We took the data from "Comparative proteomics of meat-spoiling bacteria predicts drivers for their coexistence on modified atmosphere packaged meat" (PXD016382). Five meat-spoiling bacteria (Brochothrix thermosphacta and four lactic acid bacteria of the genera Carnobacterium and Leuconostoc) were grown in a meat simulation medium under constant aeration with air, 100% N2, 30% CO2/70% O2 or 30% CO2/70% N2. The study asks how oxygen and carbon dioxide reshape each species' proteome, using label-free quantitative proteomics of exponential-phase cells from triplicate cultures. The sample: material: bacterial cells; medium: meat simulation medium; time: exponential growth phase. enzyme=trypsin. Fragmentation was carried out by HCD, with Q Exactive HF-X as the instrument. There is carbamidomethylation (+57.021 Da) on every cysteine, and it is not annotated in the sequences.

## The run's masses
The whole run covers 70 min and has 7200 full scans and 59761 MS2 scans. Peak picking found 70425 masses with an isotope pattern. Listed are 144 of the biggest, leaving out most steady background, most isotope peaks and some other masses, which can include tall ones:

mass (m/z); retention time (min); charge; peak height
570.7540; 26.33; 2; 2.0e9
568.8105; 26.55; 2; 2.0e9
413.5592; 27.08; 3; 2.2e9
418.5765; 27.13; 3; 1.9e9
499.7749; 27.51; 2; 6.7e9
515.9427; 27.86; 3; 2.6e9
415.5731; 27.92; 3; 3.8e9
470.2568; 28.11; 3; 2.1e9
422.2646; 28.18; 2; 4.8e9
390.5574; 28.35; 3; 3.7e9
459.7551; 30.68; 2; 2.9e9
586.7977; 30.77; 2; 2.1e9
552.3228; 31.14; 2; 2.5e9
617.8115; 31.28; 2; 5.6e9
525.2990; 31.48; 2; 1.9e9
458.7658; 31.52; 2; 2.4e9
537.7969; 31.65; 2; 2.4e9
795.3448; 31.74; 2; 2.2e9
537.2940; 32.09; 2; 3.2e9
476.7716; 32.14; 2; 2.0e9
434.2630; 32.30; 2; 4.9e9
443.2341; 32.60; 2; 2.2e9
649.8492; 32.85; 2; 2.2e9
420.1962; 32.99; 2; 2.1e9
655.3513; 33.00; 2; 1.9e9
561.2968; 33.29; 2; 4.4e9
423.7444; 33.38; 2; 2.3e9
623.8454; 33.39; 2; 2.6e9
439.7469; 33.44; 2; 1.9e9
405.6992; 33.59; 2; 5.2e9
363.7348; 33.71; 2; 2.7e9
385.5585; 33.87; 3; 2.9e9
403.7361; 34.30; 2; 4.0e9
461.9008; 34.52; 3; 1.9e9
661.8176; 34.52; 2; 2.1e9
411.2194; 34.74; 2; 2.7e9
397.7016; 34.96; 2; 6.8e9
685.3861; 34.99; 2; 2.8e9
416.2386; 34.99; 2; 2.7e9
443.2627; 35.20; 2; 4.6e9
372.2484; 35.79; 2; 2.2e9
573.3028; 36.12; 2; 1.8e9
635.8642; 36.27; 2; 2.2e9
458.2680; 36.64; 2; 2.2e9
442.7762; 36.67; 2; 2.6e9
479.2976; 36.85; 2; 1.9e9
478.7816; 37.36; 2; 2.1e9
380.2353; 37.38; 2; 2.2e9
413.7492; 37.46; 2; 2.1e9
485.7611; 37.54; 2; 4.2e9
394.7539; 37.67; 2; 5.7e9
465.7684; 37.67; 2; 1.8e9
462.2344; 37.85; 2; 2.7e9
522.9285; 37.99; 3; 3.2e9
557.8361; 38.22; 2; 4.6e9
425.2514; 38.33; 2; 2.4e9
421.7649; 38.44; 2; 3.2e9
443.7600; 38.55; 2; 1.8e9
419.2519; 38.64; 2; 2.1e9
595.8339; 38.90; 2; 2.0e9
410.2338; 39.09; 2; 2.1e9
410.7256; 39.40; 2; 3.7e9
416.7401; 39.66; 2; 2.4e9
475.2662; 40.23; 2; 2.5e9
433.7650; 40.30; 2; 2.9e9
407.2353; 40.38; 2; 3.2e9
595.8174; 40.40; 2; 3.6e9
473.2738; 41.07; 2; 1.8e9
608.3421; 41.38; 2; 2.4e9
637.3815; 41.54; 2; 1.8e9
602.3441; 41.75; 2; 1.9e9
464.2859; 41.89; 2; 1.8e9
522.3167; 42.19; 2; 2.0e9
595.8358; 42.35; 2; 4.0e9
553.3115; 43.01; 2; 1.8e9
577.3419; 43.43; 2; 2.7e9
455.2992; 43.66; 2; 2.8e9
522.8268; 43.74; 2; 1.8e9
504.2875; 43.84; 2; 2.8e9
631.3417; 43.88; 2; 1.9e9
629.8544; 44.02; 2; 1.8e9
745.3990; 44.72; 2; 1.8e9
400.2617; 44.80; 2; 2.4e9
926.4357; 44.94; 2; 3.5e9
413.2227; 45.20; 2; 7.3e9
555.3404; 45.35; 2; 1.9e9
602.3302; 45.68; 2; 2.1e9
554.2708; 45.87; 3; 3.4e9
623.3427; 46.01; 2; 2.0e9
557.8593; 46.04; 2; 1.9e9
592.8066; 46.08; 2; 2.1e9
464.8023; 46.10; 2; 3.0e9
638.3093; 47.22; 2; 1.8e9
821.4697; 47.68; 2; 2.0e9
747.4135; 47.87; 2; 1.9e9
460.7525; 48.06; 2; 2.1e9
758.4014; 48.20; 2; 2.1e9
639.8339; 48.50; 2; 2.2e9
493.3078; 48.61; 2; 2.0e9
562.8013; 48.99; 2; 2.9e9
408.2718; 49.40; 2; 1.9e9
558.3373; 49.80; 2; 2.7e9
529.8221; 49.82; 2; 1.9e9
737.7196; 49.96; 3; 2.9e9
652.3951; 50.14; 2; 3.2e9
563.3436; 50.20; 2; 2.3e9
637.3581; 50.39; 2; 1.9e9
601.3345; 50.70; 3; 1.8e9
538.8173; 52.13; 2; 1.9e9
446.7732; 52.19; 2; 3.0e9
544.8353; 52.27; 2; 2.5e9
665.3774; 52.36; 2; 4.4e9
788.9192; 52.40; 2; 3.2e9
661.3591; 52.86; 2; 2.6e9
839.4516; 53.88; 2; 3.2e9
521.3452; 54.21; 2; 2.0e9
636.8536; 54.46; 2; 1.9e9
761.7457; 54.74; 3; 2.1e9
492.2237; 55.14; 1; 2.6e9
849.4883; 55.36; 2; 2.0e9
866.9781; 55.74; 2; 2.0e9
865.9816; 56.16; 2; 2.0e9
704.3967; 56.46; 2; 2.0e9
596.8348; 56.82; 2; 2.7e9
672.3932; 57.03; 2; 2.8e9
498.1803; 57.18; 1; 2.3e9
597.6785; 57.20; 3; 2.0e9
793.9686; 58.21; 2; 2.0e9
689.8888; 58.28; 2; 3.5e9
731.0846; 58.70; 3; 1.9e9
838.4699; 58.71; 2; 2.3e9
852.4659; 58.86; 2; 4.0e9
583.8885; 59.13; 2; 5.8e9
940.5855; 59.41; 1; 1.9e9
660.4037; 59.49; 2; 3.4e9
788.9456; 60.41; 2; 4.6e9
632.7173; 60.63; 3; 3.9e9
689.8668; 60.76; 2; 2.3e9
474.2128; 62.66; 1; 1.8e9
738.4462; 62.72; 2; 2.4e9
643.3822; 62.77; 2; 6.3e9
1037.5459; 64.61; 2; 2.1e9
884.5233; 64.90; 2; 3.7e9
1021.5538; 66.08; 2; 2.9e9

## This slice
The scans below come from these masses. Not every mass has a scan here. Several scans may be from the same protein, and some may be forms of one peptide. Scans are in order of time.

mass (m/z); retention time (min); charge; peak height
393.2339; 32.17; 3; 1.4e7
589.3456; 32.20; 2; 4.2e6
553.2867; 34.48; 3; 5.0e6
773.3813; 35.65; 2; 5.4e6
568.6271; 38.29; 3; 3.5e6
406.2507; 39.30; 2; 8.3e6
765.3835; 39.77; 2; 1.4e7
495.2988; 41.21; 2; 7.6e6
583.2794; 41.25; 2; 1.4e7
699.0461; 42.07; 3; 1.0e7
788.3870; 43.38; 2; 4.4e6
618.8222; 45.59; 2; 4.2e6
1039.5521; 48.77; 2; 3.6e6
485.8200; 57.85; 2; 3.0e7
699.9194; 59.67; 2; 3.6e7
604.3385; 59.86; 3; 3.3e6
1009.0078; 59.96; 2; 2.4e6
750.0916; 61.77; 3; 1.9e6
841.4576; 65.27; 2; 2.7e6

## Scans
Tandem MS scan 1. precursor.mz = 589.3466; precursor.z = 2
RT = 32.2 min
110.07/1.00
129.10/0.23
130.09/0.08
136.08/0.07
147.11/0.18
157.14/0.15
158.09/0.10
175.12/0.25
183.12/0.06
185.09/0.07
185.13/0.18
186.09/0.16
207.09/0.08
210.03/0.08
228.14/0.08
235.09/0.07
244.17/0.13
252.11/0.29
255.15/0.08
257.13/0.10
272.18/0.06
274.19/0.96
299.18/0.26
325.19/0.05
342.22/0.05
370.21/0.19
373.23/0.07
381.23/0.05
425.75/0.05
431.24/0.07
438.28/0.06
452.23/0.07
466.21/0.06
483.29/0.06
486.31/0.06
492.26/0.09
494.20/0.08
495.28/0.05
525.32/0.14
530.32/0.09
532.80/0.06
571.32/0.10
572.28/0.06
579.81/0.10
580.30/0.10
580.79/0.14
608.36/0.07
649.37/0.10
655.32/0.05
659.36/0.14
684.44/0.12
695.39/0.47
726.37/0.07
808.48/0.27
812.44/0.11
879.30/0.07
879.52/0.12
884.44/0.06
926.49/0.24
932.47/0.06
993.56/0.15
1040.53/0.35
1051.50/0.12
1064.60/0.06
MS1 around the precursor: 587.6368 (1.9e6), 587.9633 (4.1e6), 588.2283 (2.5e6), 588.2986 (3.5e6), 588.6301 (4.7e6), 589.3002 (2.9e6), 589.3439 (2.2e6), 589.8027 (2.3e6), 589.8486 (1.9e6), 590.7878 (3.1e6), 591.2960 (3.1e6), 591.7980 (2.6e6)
Fragment ions:
| m/z | ion |
|---|---|
| 147.11 | y1 |
| 244.17 | y2 |
| 381.23 | y3 |
| 495.28 | y4 |
| 608.36 | y5 |
| 695.39 | y6 |
| 808.48 | y7 |
| 879.52 | y8 |
| 993.56 | y9 |
| 1064.60 | y10 |
| 532.80 | y10++ |
| 185.13 | b2 |
| 299.18 | b3 |
| 370.21 | b4 |
| 129.10 | y1-H2O |
| 130.09 | y1-NH3 |
| 157.14 | a2 |
| 342.22 | a4 |
| 257.13 | int ANA |
| 452.23 | int SINH |
| 110.07 | imm. H |
Proposed sequence: IANAISINHPK (prob. 0.99)

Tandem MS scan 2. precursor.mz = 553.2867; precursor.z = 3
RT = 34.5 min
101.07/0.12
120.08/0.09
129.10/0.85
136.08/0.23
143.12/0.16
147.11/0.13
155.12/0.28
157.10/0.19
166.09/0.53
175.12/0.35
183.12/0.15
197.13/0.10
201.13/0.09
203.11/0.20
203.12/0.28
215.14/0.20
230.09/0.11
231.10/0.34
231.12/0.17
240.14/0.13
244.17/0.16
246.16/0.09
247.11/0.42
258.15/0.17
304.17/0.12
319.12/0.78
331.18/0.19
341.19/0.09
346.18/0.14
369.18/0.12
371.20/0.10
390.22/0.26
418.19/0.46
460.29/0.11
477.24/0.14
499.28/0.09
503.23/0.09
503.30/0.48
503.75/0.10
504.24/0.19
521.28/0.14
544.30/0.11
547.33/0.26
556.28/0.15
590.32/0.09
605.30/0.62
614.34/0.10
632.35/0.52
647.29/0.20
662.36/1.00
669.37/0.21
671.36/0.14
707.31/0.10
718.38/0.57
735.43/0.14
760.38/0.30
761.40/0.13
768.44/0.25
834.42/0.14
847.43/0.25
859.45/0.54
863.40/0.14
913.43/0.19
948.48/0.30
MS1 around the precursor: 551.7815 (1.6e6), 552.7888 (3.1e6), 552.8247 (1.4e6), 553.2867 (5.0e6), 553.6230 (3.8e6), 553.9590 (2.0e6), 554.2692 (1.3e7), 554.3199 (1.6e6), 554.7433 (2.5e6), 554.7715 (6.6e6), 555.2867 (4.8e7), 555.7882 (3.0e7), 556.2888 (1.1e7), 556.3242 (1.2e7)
Fragment ions:
| m/z | ion |
|---|---|
| 175.12 | y1 |
| 390.22 | y3 |
| 503.30 | y4 |
| 632.35 | y5 |
| 331.18 | b3 |
| 499.28 | b5 |
| 913.43 | b9 |
| 614.34 | y5-H2O |
| 183.12 | b2-NH3 |
| 101.07 | imm. Q |
Proposed sequence: KAMPAQGDNLELTNR (prob. 0.90)
Probable second peptide in the scan: GVTELTAEER (2+, m/z 552.79): b2 157.10, b3 258.15, y2 304.17, y5 605.30, y6 718.38, y7 847.43, y8 948.48

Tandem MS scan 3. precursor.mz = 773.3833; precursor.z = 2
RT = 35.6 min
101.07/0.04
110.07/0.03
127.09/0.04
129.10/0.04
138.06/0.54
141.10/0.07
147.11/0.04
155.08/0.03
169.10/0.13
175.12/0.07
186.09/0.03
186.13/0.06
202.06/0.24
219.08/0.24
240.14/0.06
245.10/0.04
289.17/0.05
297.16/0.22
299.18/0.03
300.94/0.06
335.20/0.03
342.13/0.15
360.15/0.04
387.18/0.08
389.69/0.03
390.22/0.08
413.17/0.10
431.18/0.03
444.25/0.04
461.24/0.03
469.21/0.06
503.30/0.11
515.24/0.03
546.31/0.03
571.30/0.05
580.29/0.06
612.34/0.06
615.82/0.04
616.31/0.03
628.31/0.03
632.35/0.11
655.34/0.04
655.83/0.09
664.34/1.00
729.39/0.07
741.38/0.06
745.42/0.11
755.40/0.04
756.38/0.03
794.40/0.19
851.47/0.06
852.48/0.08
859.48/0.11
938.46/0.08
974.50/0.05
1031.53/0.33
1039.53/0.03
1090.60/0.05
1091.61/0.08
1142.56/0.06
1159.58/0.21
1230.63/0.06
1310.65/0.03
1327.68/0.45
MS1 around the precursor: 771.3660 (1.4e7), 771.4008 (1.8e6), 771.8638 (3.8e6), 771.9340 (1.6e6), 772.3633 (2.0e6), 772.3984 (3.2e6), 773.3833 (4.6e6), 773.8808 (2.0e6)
Compared with scan 2, the neutral mass is about 112.09 Da lighter. Shared peaks include that scan's y1, y3, y4 and y5.
Fragment ions:
| m/z | ion |
|---|---|
| 175.12 | y1 |
| 289.17 | y2 |
| 390.22 | y3 |
| 503.30 | y4 |
| 632.35 | y5 |
| 859.48 | y7 |
| 974.50 | y8 |
| 1031.53 | y9 |
| 1159.58 | y10 |
| 580.29 | y10++ |
| 1230.63 | y11 |
| 615.82 | y11++ |
| 1327.68 | y12 |
| 664.34 | y12++ |
| 219.08 | b2 |
| 387.18 | b4 |
| 515.24 | b5 |
| 1142.56 | y10-NH3 |
| 571.30 | y10-H2O++ |
| 1310.65 | y12-NH3 |
| 655.34 | y12-H2O++ |
| 655.83 | y12-NH3++ |
| 155.08 | b2-CH4SO |
| 741.38 | prec-CH4SO++ |
| 141.10 | int PA-CO |
| 169.10 | int PA |
| 186.09 | int QG |
| 245.10 | int M(ox)P |
| 297.16 | int PAQ |
| 469.21 | int PAQGD |
| 101.07 | imm. Q |
Proposed sequence: AM(ox)PAQGDNLELTNR (prob. 0.99)

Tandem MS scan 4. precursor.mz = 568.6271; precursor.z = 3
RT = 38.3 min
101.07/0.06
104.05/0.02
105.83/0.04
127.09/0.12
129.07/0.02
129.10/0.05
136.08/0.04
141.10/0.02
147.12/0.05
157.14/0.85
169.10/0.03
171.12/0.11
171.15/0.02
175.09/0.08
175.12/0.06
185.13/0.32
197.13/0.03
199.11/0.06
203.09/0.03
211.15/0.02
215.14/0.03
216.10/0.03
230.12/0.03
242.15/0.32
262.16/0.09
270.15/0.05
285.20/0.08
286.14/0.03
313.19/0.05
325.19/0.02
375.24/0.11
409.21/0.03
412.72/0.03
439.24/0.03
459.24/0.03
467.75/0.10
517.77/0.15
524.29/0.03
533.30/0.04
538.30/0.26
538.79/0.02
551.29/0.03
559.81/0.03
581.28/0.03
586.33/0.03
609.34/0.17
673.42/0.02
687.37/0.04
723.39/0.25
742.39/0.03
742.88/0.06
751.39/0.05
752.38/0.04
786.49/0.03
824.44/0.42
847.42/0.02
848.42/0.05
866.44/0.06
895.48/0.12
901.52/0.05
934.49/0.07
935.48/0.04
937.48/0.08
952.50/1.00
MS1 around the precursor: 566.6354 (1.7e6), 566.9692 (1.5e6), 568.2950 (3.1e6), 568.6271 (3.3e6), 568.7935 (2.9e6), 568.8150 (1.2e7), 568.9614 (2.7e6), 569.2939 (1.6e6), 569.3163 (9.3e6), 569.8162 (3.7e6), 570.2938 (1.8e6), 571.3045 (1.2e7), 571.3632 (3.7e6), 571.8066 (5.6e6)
Fragment ions:
| m/z | ion |
|---|---|
| 147.12 | y1 |
| 673.42 | y5 |
| 786.49 | y6 |
| 901.52 | y7 |
| 586.33 | y10++ |
| 687.37 | y12++ |
| 751.39 | y13++ |
| 203.09 | b2 |
| 129.10 | y1-H2O |
| 742.39 | y13-H2O++ |
| 742.88 | y13-NH3++ |
| 175.09 | a2 |
| 101.07 | imm. Q |
| 104.05 | imm. M |
Proposed sequence: AMQSDGNVDLEQLRK (prob. 0.90)
Probable second peptide in the scan: ALGATNAYLSR (2+, m/z 568.82): y1 175.12, b2 185.13, b3 242.15, y2 262.16, b4 313.19, y3 375.24, y4 538.30, y5 609.34, y6 723.39, y7 824.44, y8 895.48, y9 952.50

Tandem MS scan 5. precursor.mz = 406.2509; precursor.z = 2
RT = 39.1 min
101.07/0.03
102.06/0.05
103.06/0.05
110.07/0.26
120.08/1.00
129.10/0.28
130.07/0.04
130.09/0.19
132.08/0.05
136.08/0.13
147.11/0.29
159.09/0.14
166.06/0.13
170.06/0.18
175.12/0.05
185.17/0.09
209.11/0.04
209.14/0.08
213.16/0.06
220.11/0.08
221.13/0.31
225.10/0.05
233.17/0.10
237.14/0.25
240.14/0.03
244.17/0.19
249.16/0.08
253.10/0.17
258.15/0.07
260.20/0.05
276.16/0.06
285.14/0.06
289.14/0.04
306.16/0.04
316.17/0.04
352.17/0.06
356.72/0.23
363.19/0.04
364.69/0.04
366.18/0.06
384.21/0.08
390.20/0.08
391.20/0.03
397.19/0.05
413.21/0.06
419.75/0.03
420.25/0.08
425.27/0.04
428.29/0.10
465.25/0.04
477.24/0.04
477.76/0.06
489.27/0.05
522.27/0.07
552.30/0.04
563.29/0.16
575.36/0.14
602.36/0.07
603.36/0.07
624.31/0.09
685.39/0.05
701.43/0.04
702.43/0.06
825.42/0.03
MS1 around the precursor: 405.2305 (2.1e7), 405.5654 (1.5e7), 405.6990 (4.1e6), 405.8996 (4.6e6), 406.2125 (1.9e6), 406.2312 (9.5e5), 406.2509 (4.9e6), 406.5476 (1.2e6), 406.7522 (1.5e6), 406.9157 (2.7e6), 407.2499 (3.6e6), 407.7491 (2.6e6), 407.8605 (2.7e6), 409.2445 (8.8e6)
Fragment ions:
| m/z | ion |
|---|---|
| 147.11 | y1 |
| 260.20 | y2 |
| 428.29 | y4 |
| 575.36 | y5 |
| 356.72 | y6++ |
| 237.14 | b2 |
| 384.21 | b3 |
| 552.30 | b5 |
| 129.10 | y1-H2O |
| 130.09 | y1-NH3 |
| 209.14 | a2 |
| 285.14 | int HF |
| 316.17 | int FPA |
| 110.07 | imm. H |
| 120.08 | imm. F |
Proposed sequence: VHFPALK (prob. 0.99)
Probable second peptide in the scan: FIDHVLVNEK (3+, m/z 405.23): y2 276.16, y3 390.20, y4 489.27, y5 602.36, y6 701.43

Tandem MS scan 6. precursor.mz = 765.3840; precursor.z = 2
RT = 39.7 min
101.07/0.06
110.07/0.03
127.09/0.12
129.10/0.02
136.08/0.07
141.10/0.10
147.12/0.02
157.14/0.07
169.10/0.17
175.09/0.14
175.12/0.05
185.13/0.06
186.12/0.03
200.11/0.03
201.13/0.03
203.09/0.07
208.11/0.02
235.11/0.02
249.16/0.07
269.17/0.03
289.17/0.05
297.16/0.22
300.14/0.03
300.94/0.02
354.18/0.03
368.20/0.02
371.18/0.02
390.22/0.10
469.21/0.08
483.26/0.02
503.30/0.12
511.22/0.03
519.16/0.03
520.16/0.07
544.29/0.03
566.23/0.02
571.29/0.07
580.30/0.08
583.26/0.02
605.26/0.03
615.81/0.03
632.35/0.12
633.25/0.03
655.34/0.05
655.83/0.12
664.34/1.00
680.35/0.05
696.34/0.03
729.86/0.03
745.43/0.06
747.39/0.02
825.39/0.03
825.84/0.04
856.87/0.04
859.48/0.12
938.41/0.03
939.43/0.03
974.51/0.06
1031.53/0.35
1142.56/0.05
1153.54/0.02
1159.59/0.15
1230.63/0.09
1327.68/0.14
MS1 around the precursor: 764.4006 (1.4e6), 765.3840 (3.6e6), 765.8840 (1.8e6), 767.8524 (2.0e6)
Relative to scan 3, this peptide measures about 16.00 Da lighter. The peaks in common include that scan's y8, y9, y10, y10++, y11, y11++, y12 and y12++. Moved by the same mass: scan 3's b2 to 203.09, b4 to 371.18.
Fragment ions:
| m/z | ion |
|---|---|
| 175.12 | y1 |
| 289.17 | y2 |
| 390.22 | y3 |
| 503.30 | y4 |
| 632.35 | y5 |
| 745.43 | y6 |
| 859.48 | y7 |
| 974.51 | y8 |
| 1031.53 | y9 |
| 1159.59 | y10 |
| 580.30 | y10++ |
| 1230.63 | y11 |
| 615.81 | y11++ |
| 1327.68 | y12 |
| 664.34 | y12++ |
| 729.86 | y13++ |
| 203.09 | b2 |
| 300.14 | b3 |
| 371.18 | b4 |
| 1142.56 | y10-NH3 |
| 571.29 | y10-H2O++ |
| 655.34 | y12-H2O++ |
| 655.83 | y12-NH3++ |
| 175.09 | a2 |
| 141.10 | int PA-CO |
| 169.10 | int PA |
| 200.11 | int AQ |
| 297.16 | int PAQ |
| 354.18 | int PAQG |
| 469.21 | int PAQGD |
| 583.26 | int PAQGDN |
| 101.07 | imm. Q |
Proposed sequence: AMPAQGDNLELTNR (prob. 0.99)

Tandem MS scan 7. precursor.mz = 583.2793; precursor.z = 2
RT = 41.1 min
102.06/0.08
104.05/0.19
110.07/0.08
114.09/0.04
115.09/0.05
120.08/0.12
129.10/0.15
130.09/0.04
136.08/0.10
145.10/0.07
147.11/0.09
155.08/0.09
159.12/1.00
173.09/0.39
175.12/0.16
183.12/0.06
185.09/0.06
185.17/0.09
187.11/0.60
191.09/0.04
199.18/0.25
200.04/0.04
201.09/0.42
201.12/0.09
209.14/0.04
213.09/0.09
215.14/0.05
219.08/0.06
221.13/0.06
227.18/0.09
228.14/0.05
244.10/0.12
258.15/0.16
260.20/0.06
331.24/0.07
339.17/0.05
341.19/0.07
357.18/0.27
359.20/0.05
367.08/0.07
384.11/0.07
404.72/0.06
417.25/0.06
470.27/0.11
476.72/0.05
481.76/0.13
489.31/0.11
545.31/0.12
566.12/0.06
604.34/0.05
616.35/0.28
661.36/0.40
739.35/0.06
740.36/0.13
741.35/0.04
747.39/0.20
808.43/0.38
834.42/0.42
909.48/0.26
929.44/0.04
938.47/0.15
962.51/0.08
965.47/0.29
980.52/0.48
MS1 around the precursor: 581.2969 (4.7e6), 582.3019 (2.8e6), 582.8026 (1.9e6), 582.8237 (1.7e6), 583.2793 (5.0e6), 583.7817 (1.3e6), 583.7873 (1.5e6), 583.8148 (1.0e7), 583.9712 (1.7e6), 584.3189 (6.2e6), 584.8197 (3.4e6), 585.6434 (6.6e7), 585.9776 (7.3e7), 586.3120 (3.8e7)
Fragment ions:
| m/z | ion |
|---|---|
| 175.12 | y1 |
| 417.25 | y3 |
| 545.31 | y4 |
| 616.35 | y5 |
| 747.39 | y6 |
| 834.42 | y7 |
| 965.47 | y8 |
| 201.09 | b2 |
| 173.09 | a2 |
| 102.06 | imm. E |
| 104.05 | imm. M |
Proposed sequence: AEMSMAQLER (prob. 0.99)
Probable second peptide in the scan: SVATFGDSAALK (2+, m/z 583.82): y1 147.11, b2 187.11, b3 258.15, y2 260.20, y3 331.24, b4 359.20, y5 489.31, y6 604.34, y7 661.36, y8 808.43, y9 909.48, y10 980.52

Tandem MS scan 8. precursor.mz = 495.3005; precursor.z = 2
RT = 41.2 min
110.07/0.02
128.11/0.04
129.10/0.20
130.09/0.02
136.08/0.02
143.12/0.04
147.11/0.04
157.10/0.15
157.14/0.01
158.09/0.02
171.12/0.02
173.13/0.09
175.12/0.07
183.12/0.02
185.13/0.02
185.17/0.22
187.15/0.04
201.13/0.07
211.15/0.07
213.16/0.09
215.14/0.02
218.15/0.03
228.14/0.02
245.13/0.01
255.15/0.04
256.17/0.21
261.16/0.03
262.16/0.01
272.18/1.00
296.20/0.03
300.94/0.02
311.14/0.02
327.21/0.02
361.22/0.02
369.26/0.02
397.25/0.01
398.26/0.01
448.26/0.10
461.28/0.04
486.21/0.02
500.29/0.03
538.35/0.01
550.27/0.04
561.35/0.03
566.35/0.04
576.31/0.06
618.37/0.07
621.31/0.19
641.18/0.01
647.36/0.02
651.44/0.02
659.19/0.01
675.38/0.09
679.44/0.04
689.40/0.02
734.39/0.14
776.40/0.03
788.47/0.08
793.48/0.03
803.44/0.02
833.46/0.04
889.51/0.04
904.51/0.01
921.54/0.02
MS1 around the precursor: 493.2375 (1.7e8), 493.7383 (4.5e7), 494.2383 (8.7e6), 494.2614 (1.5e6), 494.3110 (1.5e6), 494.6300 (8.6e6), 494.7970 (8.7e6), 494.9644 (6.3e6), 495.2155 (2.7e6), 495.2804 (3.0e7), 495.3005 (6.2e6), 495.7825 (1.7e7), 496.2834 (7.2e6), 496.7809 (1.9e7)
Fragment ions:
| m/z | ion |
|---|---|
| 147.11 | y1 |
| 261.16 | y2 |
| 461.28 | y4 |
| 576.31 | y5 |
| 675.38 | y6 |
| 788.47 | y7 |
| 889.51 | y8 |
| 201.13 | b2 |
| 129.10 | y1-H2O |
| 130.09 | y1-NH3 |
| 183.12 | b2-H2O |
| 296.20 | b3-H2O |
| 173.13 | a2 |
Proposed sequence: VTIVDSLNK picked at isotope +1 (prob. 0.90)
Probable second peptide in the scan: GVVIAYDPR (2+, m/z 495.28): b2 157.10, y1 175.12, b3 256.17, y2 272.18, b4 369.26, y4 550.27, y5 621.31, y6 734.39, y7 833.46

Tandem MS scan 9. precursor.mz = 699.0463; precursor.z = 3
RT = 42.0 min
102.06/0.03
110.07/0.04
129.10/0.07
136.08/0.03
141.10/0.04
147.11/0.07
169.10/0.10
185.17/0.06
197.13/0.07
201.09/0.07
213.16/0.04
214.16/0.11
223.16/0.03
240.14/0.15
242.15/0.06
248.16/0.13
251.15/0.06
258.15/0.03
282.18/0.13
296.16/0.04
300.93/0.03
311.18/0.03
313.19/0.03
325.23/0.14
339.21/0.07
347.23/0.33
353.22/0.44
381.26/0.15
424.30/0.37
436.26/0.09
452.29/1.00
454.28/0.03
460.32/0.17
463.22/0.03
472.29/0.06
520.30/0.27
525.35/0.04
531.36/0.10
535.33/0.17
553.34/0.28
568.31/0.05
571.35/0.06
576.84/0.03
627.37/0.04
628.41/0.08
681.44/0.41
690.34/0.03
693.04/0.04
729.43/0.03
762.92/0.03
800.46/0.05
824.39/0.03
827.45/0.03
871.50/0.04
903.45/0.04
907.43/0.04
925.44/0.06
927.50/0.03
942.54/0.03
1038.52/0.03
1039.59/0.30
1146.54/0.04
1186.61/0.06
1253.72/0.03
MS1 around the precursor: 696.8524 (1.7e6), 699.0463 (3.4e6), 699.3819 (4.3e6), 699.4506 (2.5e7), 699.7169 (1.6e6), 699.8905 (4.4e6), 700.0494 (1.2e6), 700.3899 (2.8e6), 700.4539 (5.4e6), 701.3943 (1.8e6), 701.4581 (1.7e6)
Fragment ions:
| m/z | ion |
|---|---|
| 147.11 | y1 |
| 472.29 | y4 |
| 729.43 | y6 |
| 800.46 | y7 |
| 871.50 | y8 |
| 436.26 | y8++ |
| 942.54 | y9 |
| 1039.59 | y10 |
| 520.30 | y10++ |
| 576.84 | y11++ |
| 1253.72 | y12 |
| 627.37 | y12++ |
| 762.92 | y15++ |
| 827.45 | y16++ |
| 927.50 | y18++ |
| 242.15 | b2 |
| 313.19 | b3 |
| 129.10 | y1-H2O |
| 258.15 | y2-H2O |
| 454.28 | y4-H2O |
| 296.16 | b3-NH3 |
| 824.39 | b8-H2O |
| 925.44 | b9-H2O |
| 1038.52 | b10-H2O |
| 214.16 | a2 |
| 693.04 | prec-H2O+++ |
| 240.14 | int PAA |
| 282.18 | int LPA |
| 311.18 | int PAAA |
| 325.23 | int KPV |
| 353.22 | int LPAA |
| 568.31 | int PAAAEK |
| 102.06 | imm. E |
Proposed sequence: QLAEEDGVTLPAAAEKPVEK (prob. 0.99)

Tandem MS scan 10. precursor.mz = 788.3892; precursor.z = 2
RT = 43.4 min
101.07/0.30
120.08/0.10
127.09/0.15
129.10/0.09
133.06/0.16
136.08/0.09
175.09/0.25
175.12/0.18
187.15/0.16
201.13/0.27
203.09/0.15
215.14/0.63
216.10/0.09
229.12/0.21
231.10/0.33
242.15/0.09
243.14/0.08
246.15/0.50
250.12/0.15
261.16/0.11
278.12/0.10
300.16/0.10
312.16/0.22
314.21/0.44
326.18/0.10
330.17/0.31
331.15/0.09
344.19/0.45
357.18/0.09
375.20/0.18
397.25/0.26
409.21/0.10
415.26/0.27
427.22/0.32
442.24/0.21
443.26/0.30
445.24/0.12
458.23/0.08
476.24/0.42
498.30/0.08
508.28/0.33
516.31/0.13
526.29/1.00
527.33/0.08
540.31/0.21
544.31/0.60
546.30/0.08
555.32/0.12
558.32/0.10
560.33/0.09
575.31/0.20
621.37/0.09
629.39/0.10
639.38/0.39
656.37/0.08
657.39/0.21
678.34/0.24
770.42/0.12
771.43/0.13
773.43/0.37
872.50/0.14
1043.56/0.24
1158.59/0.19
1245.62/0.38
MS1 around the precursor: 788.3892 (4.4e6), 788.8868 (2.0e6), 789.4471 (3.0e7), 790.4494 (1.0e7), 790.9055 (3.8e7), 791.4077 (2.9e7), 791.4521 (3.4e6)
Fragment ions:
| m/z | ion |
|---|---|
| 175.12 | y1 |
| 773.43 | y6 |
| 872.50 | y7 |
| 1043.56 | y9 |
| 1158.59 | y10 |
| 1245.62 | y11 |
| 203.09 | b2 |
| 331.15 | b3 |
| 678.34 | y12-H2O++ |
| 175.09 | a2 |
| 101.07 | imm. Q |
Proposed sequence: AMQSDGNVDLEQLR (prob. 0.99)

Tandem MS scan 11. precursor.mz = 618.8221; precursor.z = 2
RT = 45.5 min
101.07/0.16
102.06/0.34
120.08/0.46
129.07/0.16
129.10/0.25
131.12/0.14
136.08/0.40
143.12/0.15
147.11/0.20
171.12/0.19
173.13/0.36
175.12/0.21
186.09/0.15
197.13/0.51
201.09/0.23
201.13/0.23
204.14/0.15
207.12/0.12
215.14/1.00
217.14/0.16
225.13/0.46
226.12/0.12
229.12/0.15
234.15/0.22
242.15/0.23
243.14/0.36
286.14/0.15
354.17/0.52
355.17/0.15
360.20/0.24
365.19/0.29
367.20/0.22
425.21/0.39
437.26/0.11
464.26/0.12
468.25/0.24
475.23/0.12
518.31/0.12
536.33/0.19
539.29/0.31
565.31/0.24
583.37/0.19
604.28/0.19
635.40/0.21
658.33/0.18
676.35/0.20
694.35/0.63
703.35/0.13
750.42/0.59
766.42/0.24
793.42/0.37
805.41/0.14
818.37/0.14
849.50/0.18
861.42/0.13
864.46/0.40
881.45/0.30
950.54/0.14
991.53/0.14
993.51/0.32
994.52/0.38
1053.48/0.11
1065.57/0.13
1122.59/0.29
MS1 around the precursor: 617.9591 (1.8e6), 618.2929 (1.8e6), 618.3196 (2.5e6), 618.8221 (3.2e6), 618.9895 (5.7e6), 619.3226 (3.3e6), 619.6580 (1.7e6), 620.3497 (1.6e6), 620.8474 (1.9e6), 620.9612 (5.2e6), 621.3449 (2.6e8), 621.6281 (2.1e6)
Fragment ions:
| m/z | ion |
|---|---|
| 147.11 | y1 |
| 234.15 | y2 |
| 365.19 | y3 |
| 464.26 | y4 |
| 565.31 | y5 |
| 694.35 | y6 |
| 793.42 | y7 |
| 864.46 | y8 |
| 993.51 | y9 |
| 243.14 | b2 |
| 129.10 | y1-H2O |
| 676.35 | y6-H2O |
| 225.13 | b2-H2O |
| 354.17 | b3-H2O |
| 425.21 | b4-H2O |
| 102.06 | a1 |
| 215.14 | a2 |
Proposed sequence: ELEAVETVMSK picked at isotope +1 (prob. 0.99)

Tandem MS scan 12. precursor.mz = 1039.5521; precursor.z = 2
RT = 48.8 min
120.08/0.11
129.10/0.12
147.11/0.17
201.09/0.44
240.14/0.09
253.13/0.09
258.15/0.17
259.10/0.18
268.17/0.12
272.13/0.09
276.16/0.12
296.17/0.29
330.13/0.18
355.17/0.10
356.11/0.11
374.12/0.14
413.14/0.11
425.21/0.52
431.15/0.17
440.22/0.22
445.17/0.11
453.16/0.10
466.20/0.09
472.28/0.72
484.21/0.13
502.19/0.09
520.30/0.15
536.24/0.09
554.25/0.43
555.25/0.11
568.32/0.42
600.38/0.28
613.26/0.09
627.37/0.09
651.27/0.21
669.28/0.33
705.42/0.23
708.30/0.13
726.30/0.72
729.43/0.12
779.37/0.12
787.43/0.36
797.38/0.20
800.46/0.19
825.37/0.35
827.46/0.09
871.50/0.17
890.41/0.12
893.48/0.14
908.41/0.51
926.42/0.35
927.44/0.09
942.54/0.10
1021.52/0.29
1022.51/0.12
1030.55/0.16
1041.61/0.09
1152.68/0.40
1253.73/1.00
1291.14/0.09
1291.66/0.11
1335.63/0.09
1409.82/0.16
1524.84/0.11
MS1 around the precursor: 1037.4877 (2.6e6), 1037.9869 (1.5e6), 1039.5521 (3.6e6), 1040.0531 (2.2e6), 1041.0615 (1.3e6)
Compared with scan 9, this peptide measures about 17.03 Da lighter. The peaks in common include scan 9's y6, y7, y8, y9, y10++, y12, y12++ and y16++. Moved by the same mass: that scan's b3 to 296.17.
Fragment ions:
| m/z | ion |
|---|---|
| 147.11 | y1 |
| 276.16 | y2 |
| 472.28 | y4 |
| 600.38 | y5 |
| 729.43 | y6 |
| 800.46 | y7 |
| 871.50 | y8 |
| 942.54 | y9 |
| 520.30 | y10++ |
| 1152.68 | y11 |
| 1253.73 | y12 |
| 627.37 | y12++ |
| 1409.82 | y14 |
| 705.42 | y14++ |
| 1524.84 | y15 |
| 827.46 | y16++ |
| 296.17 | b3 |
| 425.21 | b4 |
| 554.25 | b5 |
| 669.28 | b6 |
| 726.30 | b7 |
| 825.37 | b8 |
| 926.42 | b9 |
| 129.10 | y1-H2O |
| 258.15 | y2-H2O |
| 536.24 | b5-H2O |
| 651.27 | b6-H2O |
| 708.30 | b7-H2O |
| 908.41 | b9-H2O |
| 268.17 | a3 |
| 797.38 | a8 |
| 1030.55 | prec-H2O++ |
| 201.09 | int AE |
| 240.14 | int PAA |
| 259.10 | int EE |
| 272.13 | int DGV |
| 330.13 | int AEE |
| 356.11 | int EED-H2O |
| 374.12 | int EED |
| 431.15 | int EEDG |
| 440.22 | int PAAAE |
| 568.32 | int PAAAEK |
Proposed sequence: (pyro)-QLAEEDGVTLPAAAEKPVEK (prob. 0.99)

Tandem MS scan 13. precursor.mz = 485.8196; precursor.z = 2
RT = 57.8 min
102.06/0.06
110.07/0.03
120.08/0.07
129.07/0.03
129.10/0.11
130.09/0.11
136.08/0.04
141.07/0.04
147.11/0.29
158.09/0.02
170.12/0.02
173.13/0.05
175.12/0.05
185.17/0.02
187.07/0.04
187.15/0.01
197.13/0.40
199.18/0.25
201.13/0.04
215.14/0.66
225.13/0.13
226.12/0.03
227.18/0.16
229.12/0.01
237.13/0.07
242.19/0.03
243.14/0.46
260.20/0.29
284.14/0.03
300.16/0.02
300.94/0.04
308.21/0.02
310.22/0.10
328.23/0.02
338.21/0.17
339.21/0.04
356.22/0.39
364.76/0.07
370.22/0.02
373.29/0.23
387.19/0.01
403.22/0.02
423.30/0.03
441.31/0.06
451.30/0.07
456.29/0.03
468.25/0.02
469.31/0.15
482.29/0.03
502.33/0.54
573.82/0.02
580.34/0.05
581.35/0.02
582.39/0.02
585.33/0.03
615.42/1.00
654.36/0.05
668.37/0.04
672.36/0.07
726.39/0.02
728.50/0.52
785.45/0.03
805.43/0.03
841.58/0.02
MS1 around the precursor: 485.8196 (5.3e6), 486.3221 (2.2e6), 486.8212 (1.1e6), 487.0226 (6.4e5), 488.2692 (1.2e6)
Fragment ions:
| m/z | ion |
|---|---|
| 147.11 | y1 |
| 260.20 | y2 |
| 373.29 | y3 |
| 502.33 | y4 |
| 615.42 | y5 |
| 308.21 | y5++ |
| 728.50 | y6 |
| 364.76 | y6++ |
| 841.58 | y7 |
| 243.14 | b2 |
| 356.22 | b3 |
| 469.31 | b4 |
| 129.10 | y1-H2O |
| 130.09 | y1-NH3 |
| 242.19 | y2-H2O |
| 225.13 | b2-H2O |
| 338.21 | b3-H2O |
| 451.30 | b4-H2O |
| 580.34 | b5-H2O |
| 102.06 | a1 |
| 215.14 | a2 |
| 328.23 | a3 |
| 441.31 | a4 |
| 199.18 | int LI-CO |
| 227.18 | int LI |
Proposed sequence: ELILEIIK (prob. 0.99)

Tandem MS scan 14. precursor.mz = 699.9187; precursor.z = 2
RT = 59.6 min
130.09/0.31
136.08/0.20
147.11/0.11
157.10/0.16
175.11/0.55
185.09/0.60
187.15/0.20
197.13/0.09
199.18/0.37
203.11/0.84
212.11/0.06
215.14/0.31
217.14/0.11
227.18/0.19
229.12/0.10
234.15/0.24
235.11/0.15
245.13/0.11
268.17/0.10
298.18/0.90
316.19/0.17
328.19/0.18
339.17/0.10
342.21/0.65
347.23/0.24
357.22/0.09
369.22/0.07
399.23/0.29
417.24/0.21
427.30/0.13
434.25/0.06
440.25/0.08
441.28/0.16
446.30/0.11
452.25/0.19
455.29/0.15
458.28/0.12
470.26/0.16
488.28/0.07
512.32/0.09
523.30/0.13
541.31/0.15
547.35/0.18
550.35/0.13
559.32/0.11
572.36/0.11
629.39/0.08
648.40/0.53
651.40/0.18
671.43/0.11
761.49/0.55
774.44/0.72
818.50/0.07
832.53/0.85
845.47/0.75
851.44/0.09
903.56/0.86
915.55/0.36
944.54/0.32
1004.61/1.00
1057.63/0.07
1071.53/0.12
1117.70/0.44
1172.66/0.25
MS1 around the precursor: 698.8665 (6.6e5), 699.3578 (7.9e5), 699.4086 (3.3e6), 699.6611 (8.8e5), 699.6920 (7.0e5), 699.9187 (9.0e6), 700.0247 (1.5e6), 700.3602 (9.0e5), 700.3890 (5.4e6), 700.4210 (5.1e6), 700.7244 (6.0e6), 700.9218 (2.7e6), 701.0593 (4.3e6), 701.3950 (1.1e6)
Fragment ions:
| m/z | ion |
|---|---|
| 774.44 | y7 |
| 845.47 | y8 |
| 944.54 | y9 |
| 1057.63 | y10 |
| 1172.66 | y11 |
| 227.18 | b2 |
| 342.21 | b3 |
| 455.29 | b4 |
| 199.18 | a2 |
| 427.30 | a4 |
| 268.17 | int VAP |
| 328.19 | int DLV |
| 399.23 | int DLVA |
| 441.28 | int IDLV |
Proposed sequence: LIDLVAPIGFGQR (prob. 0.90)
Probable second peptide in the scan: HIETIEQYGLPFVVAINR (3+, m/z 700.39): y5 572.36, y6 671.43, y7 818.50, b7 851.44, y8 915.55, b9 1071.53

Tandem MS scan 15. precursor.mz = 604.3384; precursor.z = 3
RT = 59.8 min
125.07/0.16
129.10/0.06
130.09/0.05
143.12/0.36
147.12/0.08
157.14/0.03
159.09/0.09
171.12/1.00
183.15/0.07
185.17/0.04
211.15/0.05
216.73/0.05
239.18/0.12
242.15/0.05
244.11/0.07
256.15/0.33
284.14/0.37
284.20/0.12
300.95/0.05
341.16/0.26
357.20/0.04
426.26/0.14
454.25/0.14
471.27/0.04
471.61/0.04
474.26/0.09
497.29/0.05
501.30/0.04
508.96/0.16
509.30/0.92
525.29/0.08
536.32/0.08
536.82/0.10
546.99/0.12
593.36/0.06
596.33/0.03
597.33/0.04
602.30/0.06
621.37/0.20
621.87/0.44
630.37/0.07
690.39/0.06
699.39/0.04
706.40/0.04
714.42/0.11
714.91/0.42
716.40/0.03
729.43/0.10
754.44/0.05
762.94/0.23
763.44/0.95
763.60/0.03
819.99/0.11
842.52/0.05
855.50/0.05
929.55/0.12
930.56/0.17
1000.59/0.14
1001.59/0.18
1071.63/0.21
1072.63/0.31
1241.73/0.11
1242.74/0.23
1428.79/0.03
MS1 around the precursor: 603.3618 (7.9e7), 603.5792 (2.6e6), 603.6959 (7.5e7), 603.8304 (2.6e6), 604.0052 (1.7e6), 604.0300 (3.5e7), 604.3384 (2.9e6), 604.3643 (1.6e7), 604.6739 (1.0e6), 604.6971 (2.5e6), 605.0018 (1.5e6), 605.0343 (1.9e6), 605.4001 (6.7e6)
Fragment ions: no ion series assigned
Proposed sequence: unknown

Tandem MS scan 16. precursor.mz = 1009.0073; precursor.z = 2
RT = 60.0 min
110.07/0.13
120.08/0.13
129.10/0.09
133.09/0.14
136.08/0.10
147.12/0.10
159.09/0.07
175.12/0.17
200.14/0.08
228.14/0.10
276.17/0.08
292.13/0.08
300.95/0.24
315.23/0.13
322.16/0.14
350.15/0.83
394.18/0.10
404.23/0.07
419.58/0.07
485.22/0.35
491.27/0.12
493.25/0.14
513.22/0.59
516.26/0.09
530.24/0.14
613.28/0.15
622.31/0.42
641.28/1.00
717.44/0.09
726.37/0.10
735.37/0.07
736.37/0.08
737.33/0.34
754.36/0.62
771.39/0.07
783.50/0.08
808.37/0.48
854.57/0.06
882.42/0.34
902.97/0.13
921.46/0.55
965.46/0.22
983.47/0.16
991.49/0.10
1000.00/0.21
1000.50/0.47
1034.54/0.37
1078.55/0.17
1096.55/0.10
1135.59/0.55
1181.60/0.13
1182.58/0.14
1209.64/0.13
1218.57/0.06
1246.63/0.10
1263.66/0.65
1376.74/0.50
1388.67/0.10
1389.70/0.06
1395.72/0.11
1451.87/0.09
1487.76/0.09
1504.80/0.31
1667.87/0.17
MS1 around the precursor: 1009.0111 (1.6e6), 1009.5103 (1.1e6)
Fragment ions:
| m/z | ion |
|---|---|
| 175.12 | y1 |
| 276.17 | y2 |
| 404.23 | y3 |
| 491.27 | y4 |
| 622.31 | y5 |
| 737.33 | y6 |
| 808.37 | y7 |
| 921.46 | y8 |
| 1034.54 | y9 |
| 1135.59 | y10 |
| 1263.66 | y11 |
| 1376.74 | y12 |
| 1504.80 | y13 |
| 1667.87 | y14 |
| 902.97 | y15++ |
| 350.15 | b3 |
| 513.22 | b4 |
| 641.28 | b5 |
| 754.36 | b6 |
| 882.42 | b7 |
| 983.47 | b8 |
| 1096.55 | b9 |
| 1209.64 | b10 |
| 1395.72 | b12 |
| 1246.63 | y11-NH3 |
| 1487.76 | y13-NH3 |
| 965.46 | b8-H2O |
| 1078.55 | b9-H2O |
| 322.16 | a3 |
| 485.22 | a4 |
| 613.28 | a5 |
| 726.37 | a6 |
| 1000.00 | prec-H2O++ |
| 1000.50 | prec-NH3++ |
| 292.13 | int YQ |
| 530.24 | int THYQ |
| 110.07 | imm. H |
| 136.08 | imm. Y |
Proposed sequence: (pyro)-QTHYQLQTLLADMSQTR (prob. 0.99)

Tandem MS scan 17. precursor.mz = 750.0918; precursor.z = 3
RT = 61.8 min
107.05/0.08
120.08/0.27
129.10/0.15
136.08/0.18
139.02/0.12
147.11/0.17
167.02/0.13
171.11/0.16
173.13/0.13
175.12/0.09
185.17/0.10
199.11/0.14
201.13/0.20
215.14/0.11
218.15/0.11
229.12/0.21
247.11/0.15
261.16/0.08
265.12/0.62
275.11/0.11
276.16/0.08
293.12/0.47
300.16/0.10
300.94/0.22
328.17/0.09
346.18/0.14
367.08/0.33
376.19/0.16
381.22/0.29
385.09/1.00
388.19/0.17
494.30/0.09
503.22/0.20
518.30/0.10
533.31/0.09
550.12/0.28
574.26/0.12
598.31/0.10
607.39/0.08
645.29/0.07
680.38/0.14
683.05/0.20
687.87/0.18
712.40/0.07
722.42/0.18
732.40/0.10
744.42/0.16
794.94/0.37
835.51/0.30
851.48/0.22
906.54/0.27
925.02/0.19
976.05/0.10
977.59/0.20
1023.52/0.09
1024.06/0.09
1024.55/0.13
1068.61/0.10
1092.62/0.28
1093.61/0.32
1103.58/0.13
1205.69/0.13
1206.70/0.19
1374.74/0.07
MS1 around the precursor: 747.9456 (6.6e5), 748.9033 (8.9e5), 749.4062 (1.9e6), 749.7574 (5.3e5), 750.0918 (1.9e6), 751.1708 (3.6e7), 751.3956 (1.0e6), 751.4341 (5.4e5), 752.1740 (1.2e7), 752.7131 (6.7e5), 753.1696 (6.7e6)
Fragment ions:
| m/z | ion |
|---|---|
| 175.12 | y1 |
| 518.30 | y4 |
| 1103.58 | y9 |
| 1374.74 | y12 |
| 687.87 | y12++ |
| 744.42 | y13++ |
| 794.94 | y14++ |
| 851.48 | y15++ |
| 925.02 | y16++ |
| 683.05 | y18+++ |
| 201.13 | b2 |
| 381.22 | b4-H2O |
| 173.13 | a2 |
| 328.17 | int PTF-H2O |
| 346.18 | int PTF |
| 120.08 | imm. F |
Proposed sequence: LSPTFITLSAINDEVKETIR picked at isotope +1 (prob. 0.90)

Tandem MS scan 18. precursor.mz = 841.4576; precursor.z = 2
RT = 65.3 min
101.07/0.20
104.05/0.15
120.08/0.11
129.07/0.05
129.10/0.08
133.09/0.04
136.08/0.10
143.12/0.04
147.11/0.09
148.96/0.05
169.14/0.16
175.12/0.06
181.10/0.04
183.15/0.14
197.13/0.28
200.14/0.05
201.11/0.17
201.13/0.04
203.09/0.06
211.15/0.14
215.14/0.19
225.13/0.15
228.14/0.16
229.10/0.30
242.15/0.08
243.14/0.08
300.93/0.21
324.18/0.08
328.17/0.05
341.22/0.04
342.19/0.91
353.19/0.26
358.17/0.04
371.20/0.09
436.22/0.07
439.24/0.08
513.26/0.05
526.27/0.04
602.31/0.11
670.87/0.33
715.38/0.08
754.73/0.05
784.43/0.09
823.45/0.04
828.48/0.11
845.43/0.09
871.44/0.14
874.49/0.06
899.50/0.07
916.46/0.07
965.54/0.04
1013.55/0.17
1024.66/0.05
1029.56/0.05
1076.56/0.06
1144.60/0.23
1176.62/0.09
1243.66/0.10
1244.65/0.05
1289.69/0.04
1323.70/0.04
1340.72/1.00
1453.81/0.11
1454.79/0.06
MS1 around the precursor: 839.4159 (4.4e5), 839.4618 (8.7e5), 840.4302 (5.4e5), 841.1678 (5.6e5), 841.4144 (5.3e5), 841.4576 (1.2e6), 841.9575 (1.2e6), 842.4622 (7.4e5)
Fragment ions:
| m/z | ion |
|---|---|
| 175.12 | y1 |
| 602.31 | y4 |
| 715.38 | y5 |
| 828.48 | y6 |
| 899.50 | y7 |
| 1013.55 | y8 |
| 1144.60 | y9 |
| 1340.72 | y11 |
| 670.87 | y11++ |
| 1453.81 | y12 |
| 229.10 | b2 |
| 342.19 | b3 |
| 439.24 | b4 |
| 1243.66 | b11 |
| 1323.70 | y11-NH3 |
| 324.18 | b3-H2O |
| 201.11 | a2 |
| 169.14 | int PV-CO |
| 183.15 | int PI-CO |
| 197.13 | int PV |
| 211.15 | int PI |
| 328.17 | int PVM |
| 513.26 | int PVMNA |
| 104.05 | imm. M |
| 136.08 | imm. Y |
Proposed sequence: MPIPVMNALIYYTR (prob. 0.99)
Probable second peptide in the scan: ELQLEENLTYLFIAHDLSM(ox)VK (3+, m/z 841.45): y1 147.11, b2 243.14, b3 371.20, y7 845.43, y8 916.46, y9 1029.56, y10 1176.62

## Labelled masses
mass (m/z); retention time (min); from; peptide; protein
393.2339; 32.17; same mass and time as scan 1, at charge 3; IANAISINHPK; rho
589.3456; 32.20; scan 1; IANAISINHPK; rho
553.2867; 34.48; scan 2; KAMPAQGDNLELTNR; rho
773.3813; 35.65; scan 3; AM(ox)PAQGDNLELTNR; rho
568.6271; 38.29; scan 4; AMQSDGNVDLEQLRK; Uncharacterized protein (A0A1D2KYD2)
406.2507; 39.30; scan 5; VHFPALK; rho
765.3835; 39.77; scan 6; AMPAQGDNLELTNR; rho
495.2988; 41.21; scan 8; VTIVDSLNK picked at isotope +1; -
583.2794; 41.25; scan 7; AEMSMAQLER; rho
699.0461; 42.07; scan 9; QLAEEDGVTLPAAAEKPVEK; Uncharacterized protein (A0A1D2KYD2)
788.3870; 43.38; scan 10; AMQSDGNVDLEQLR; Uncharacterized protein (A0A1D2KYD2)
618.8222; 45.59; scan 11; ELEAVETVMSK picked at isotope +1; Uncharacterized protein (A0A1D2KYD2)
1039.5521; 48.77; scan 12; (pyro)-QLAEEDGVTLPAAAEKPVEK; Uncharacterized protein (A0A1D2KYD2)
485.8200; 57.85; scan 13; ELILEIIK; rho
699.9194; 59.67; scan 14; LIDLVAPIGFGQR; rho
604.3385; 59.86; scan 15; not assigned; -
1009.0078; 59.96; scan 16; (pyro)-QTHYQLQTLLADMSQTR; Uncharacterized protein (A0A1D2KYD2)
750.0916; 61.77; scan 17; LSPTFITLSAINDEVKETIR picked at isotope +1; Uncharacterized protein (A0A1D2KYD2)
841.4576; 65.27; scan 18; MPIPVMNALIYYTR; Uncharacterized protein (A0A1D2KYD2)

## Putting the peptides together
- Scans 1, 2, 3, 5, 6, 7, 13 and 14: 7 peptides of Transcription termination factor Rho (rho, A0A1D2K5V7). These scans cover residues 2-11, 36-43, 133-139, 160-172, 190-200 and 384-398 of its 424 residues.
- Scans 4, 9, 10, 11, 12, 16, 17 and 18: 7 peptides of Uncharacterized protein (CNY62_08835, A0A1D2KYD2). These scans cover residues 67-83, 213-232, 252-266, 336-346, 349-362 and 436-455 of its 489 residues.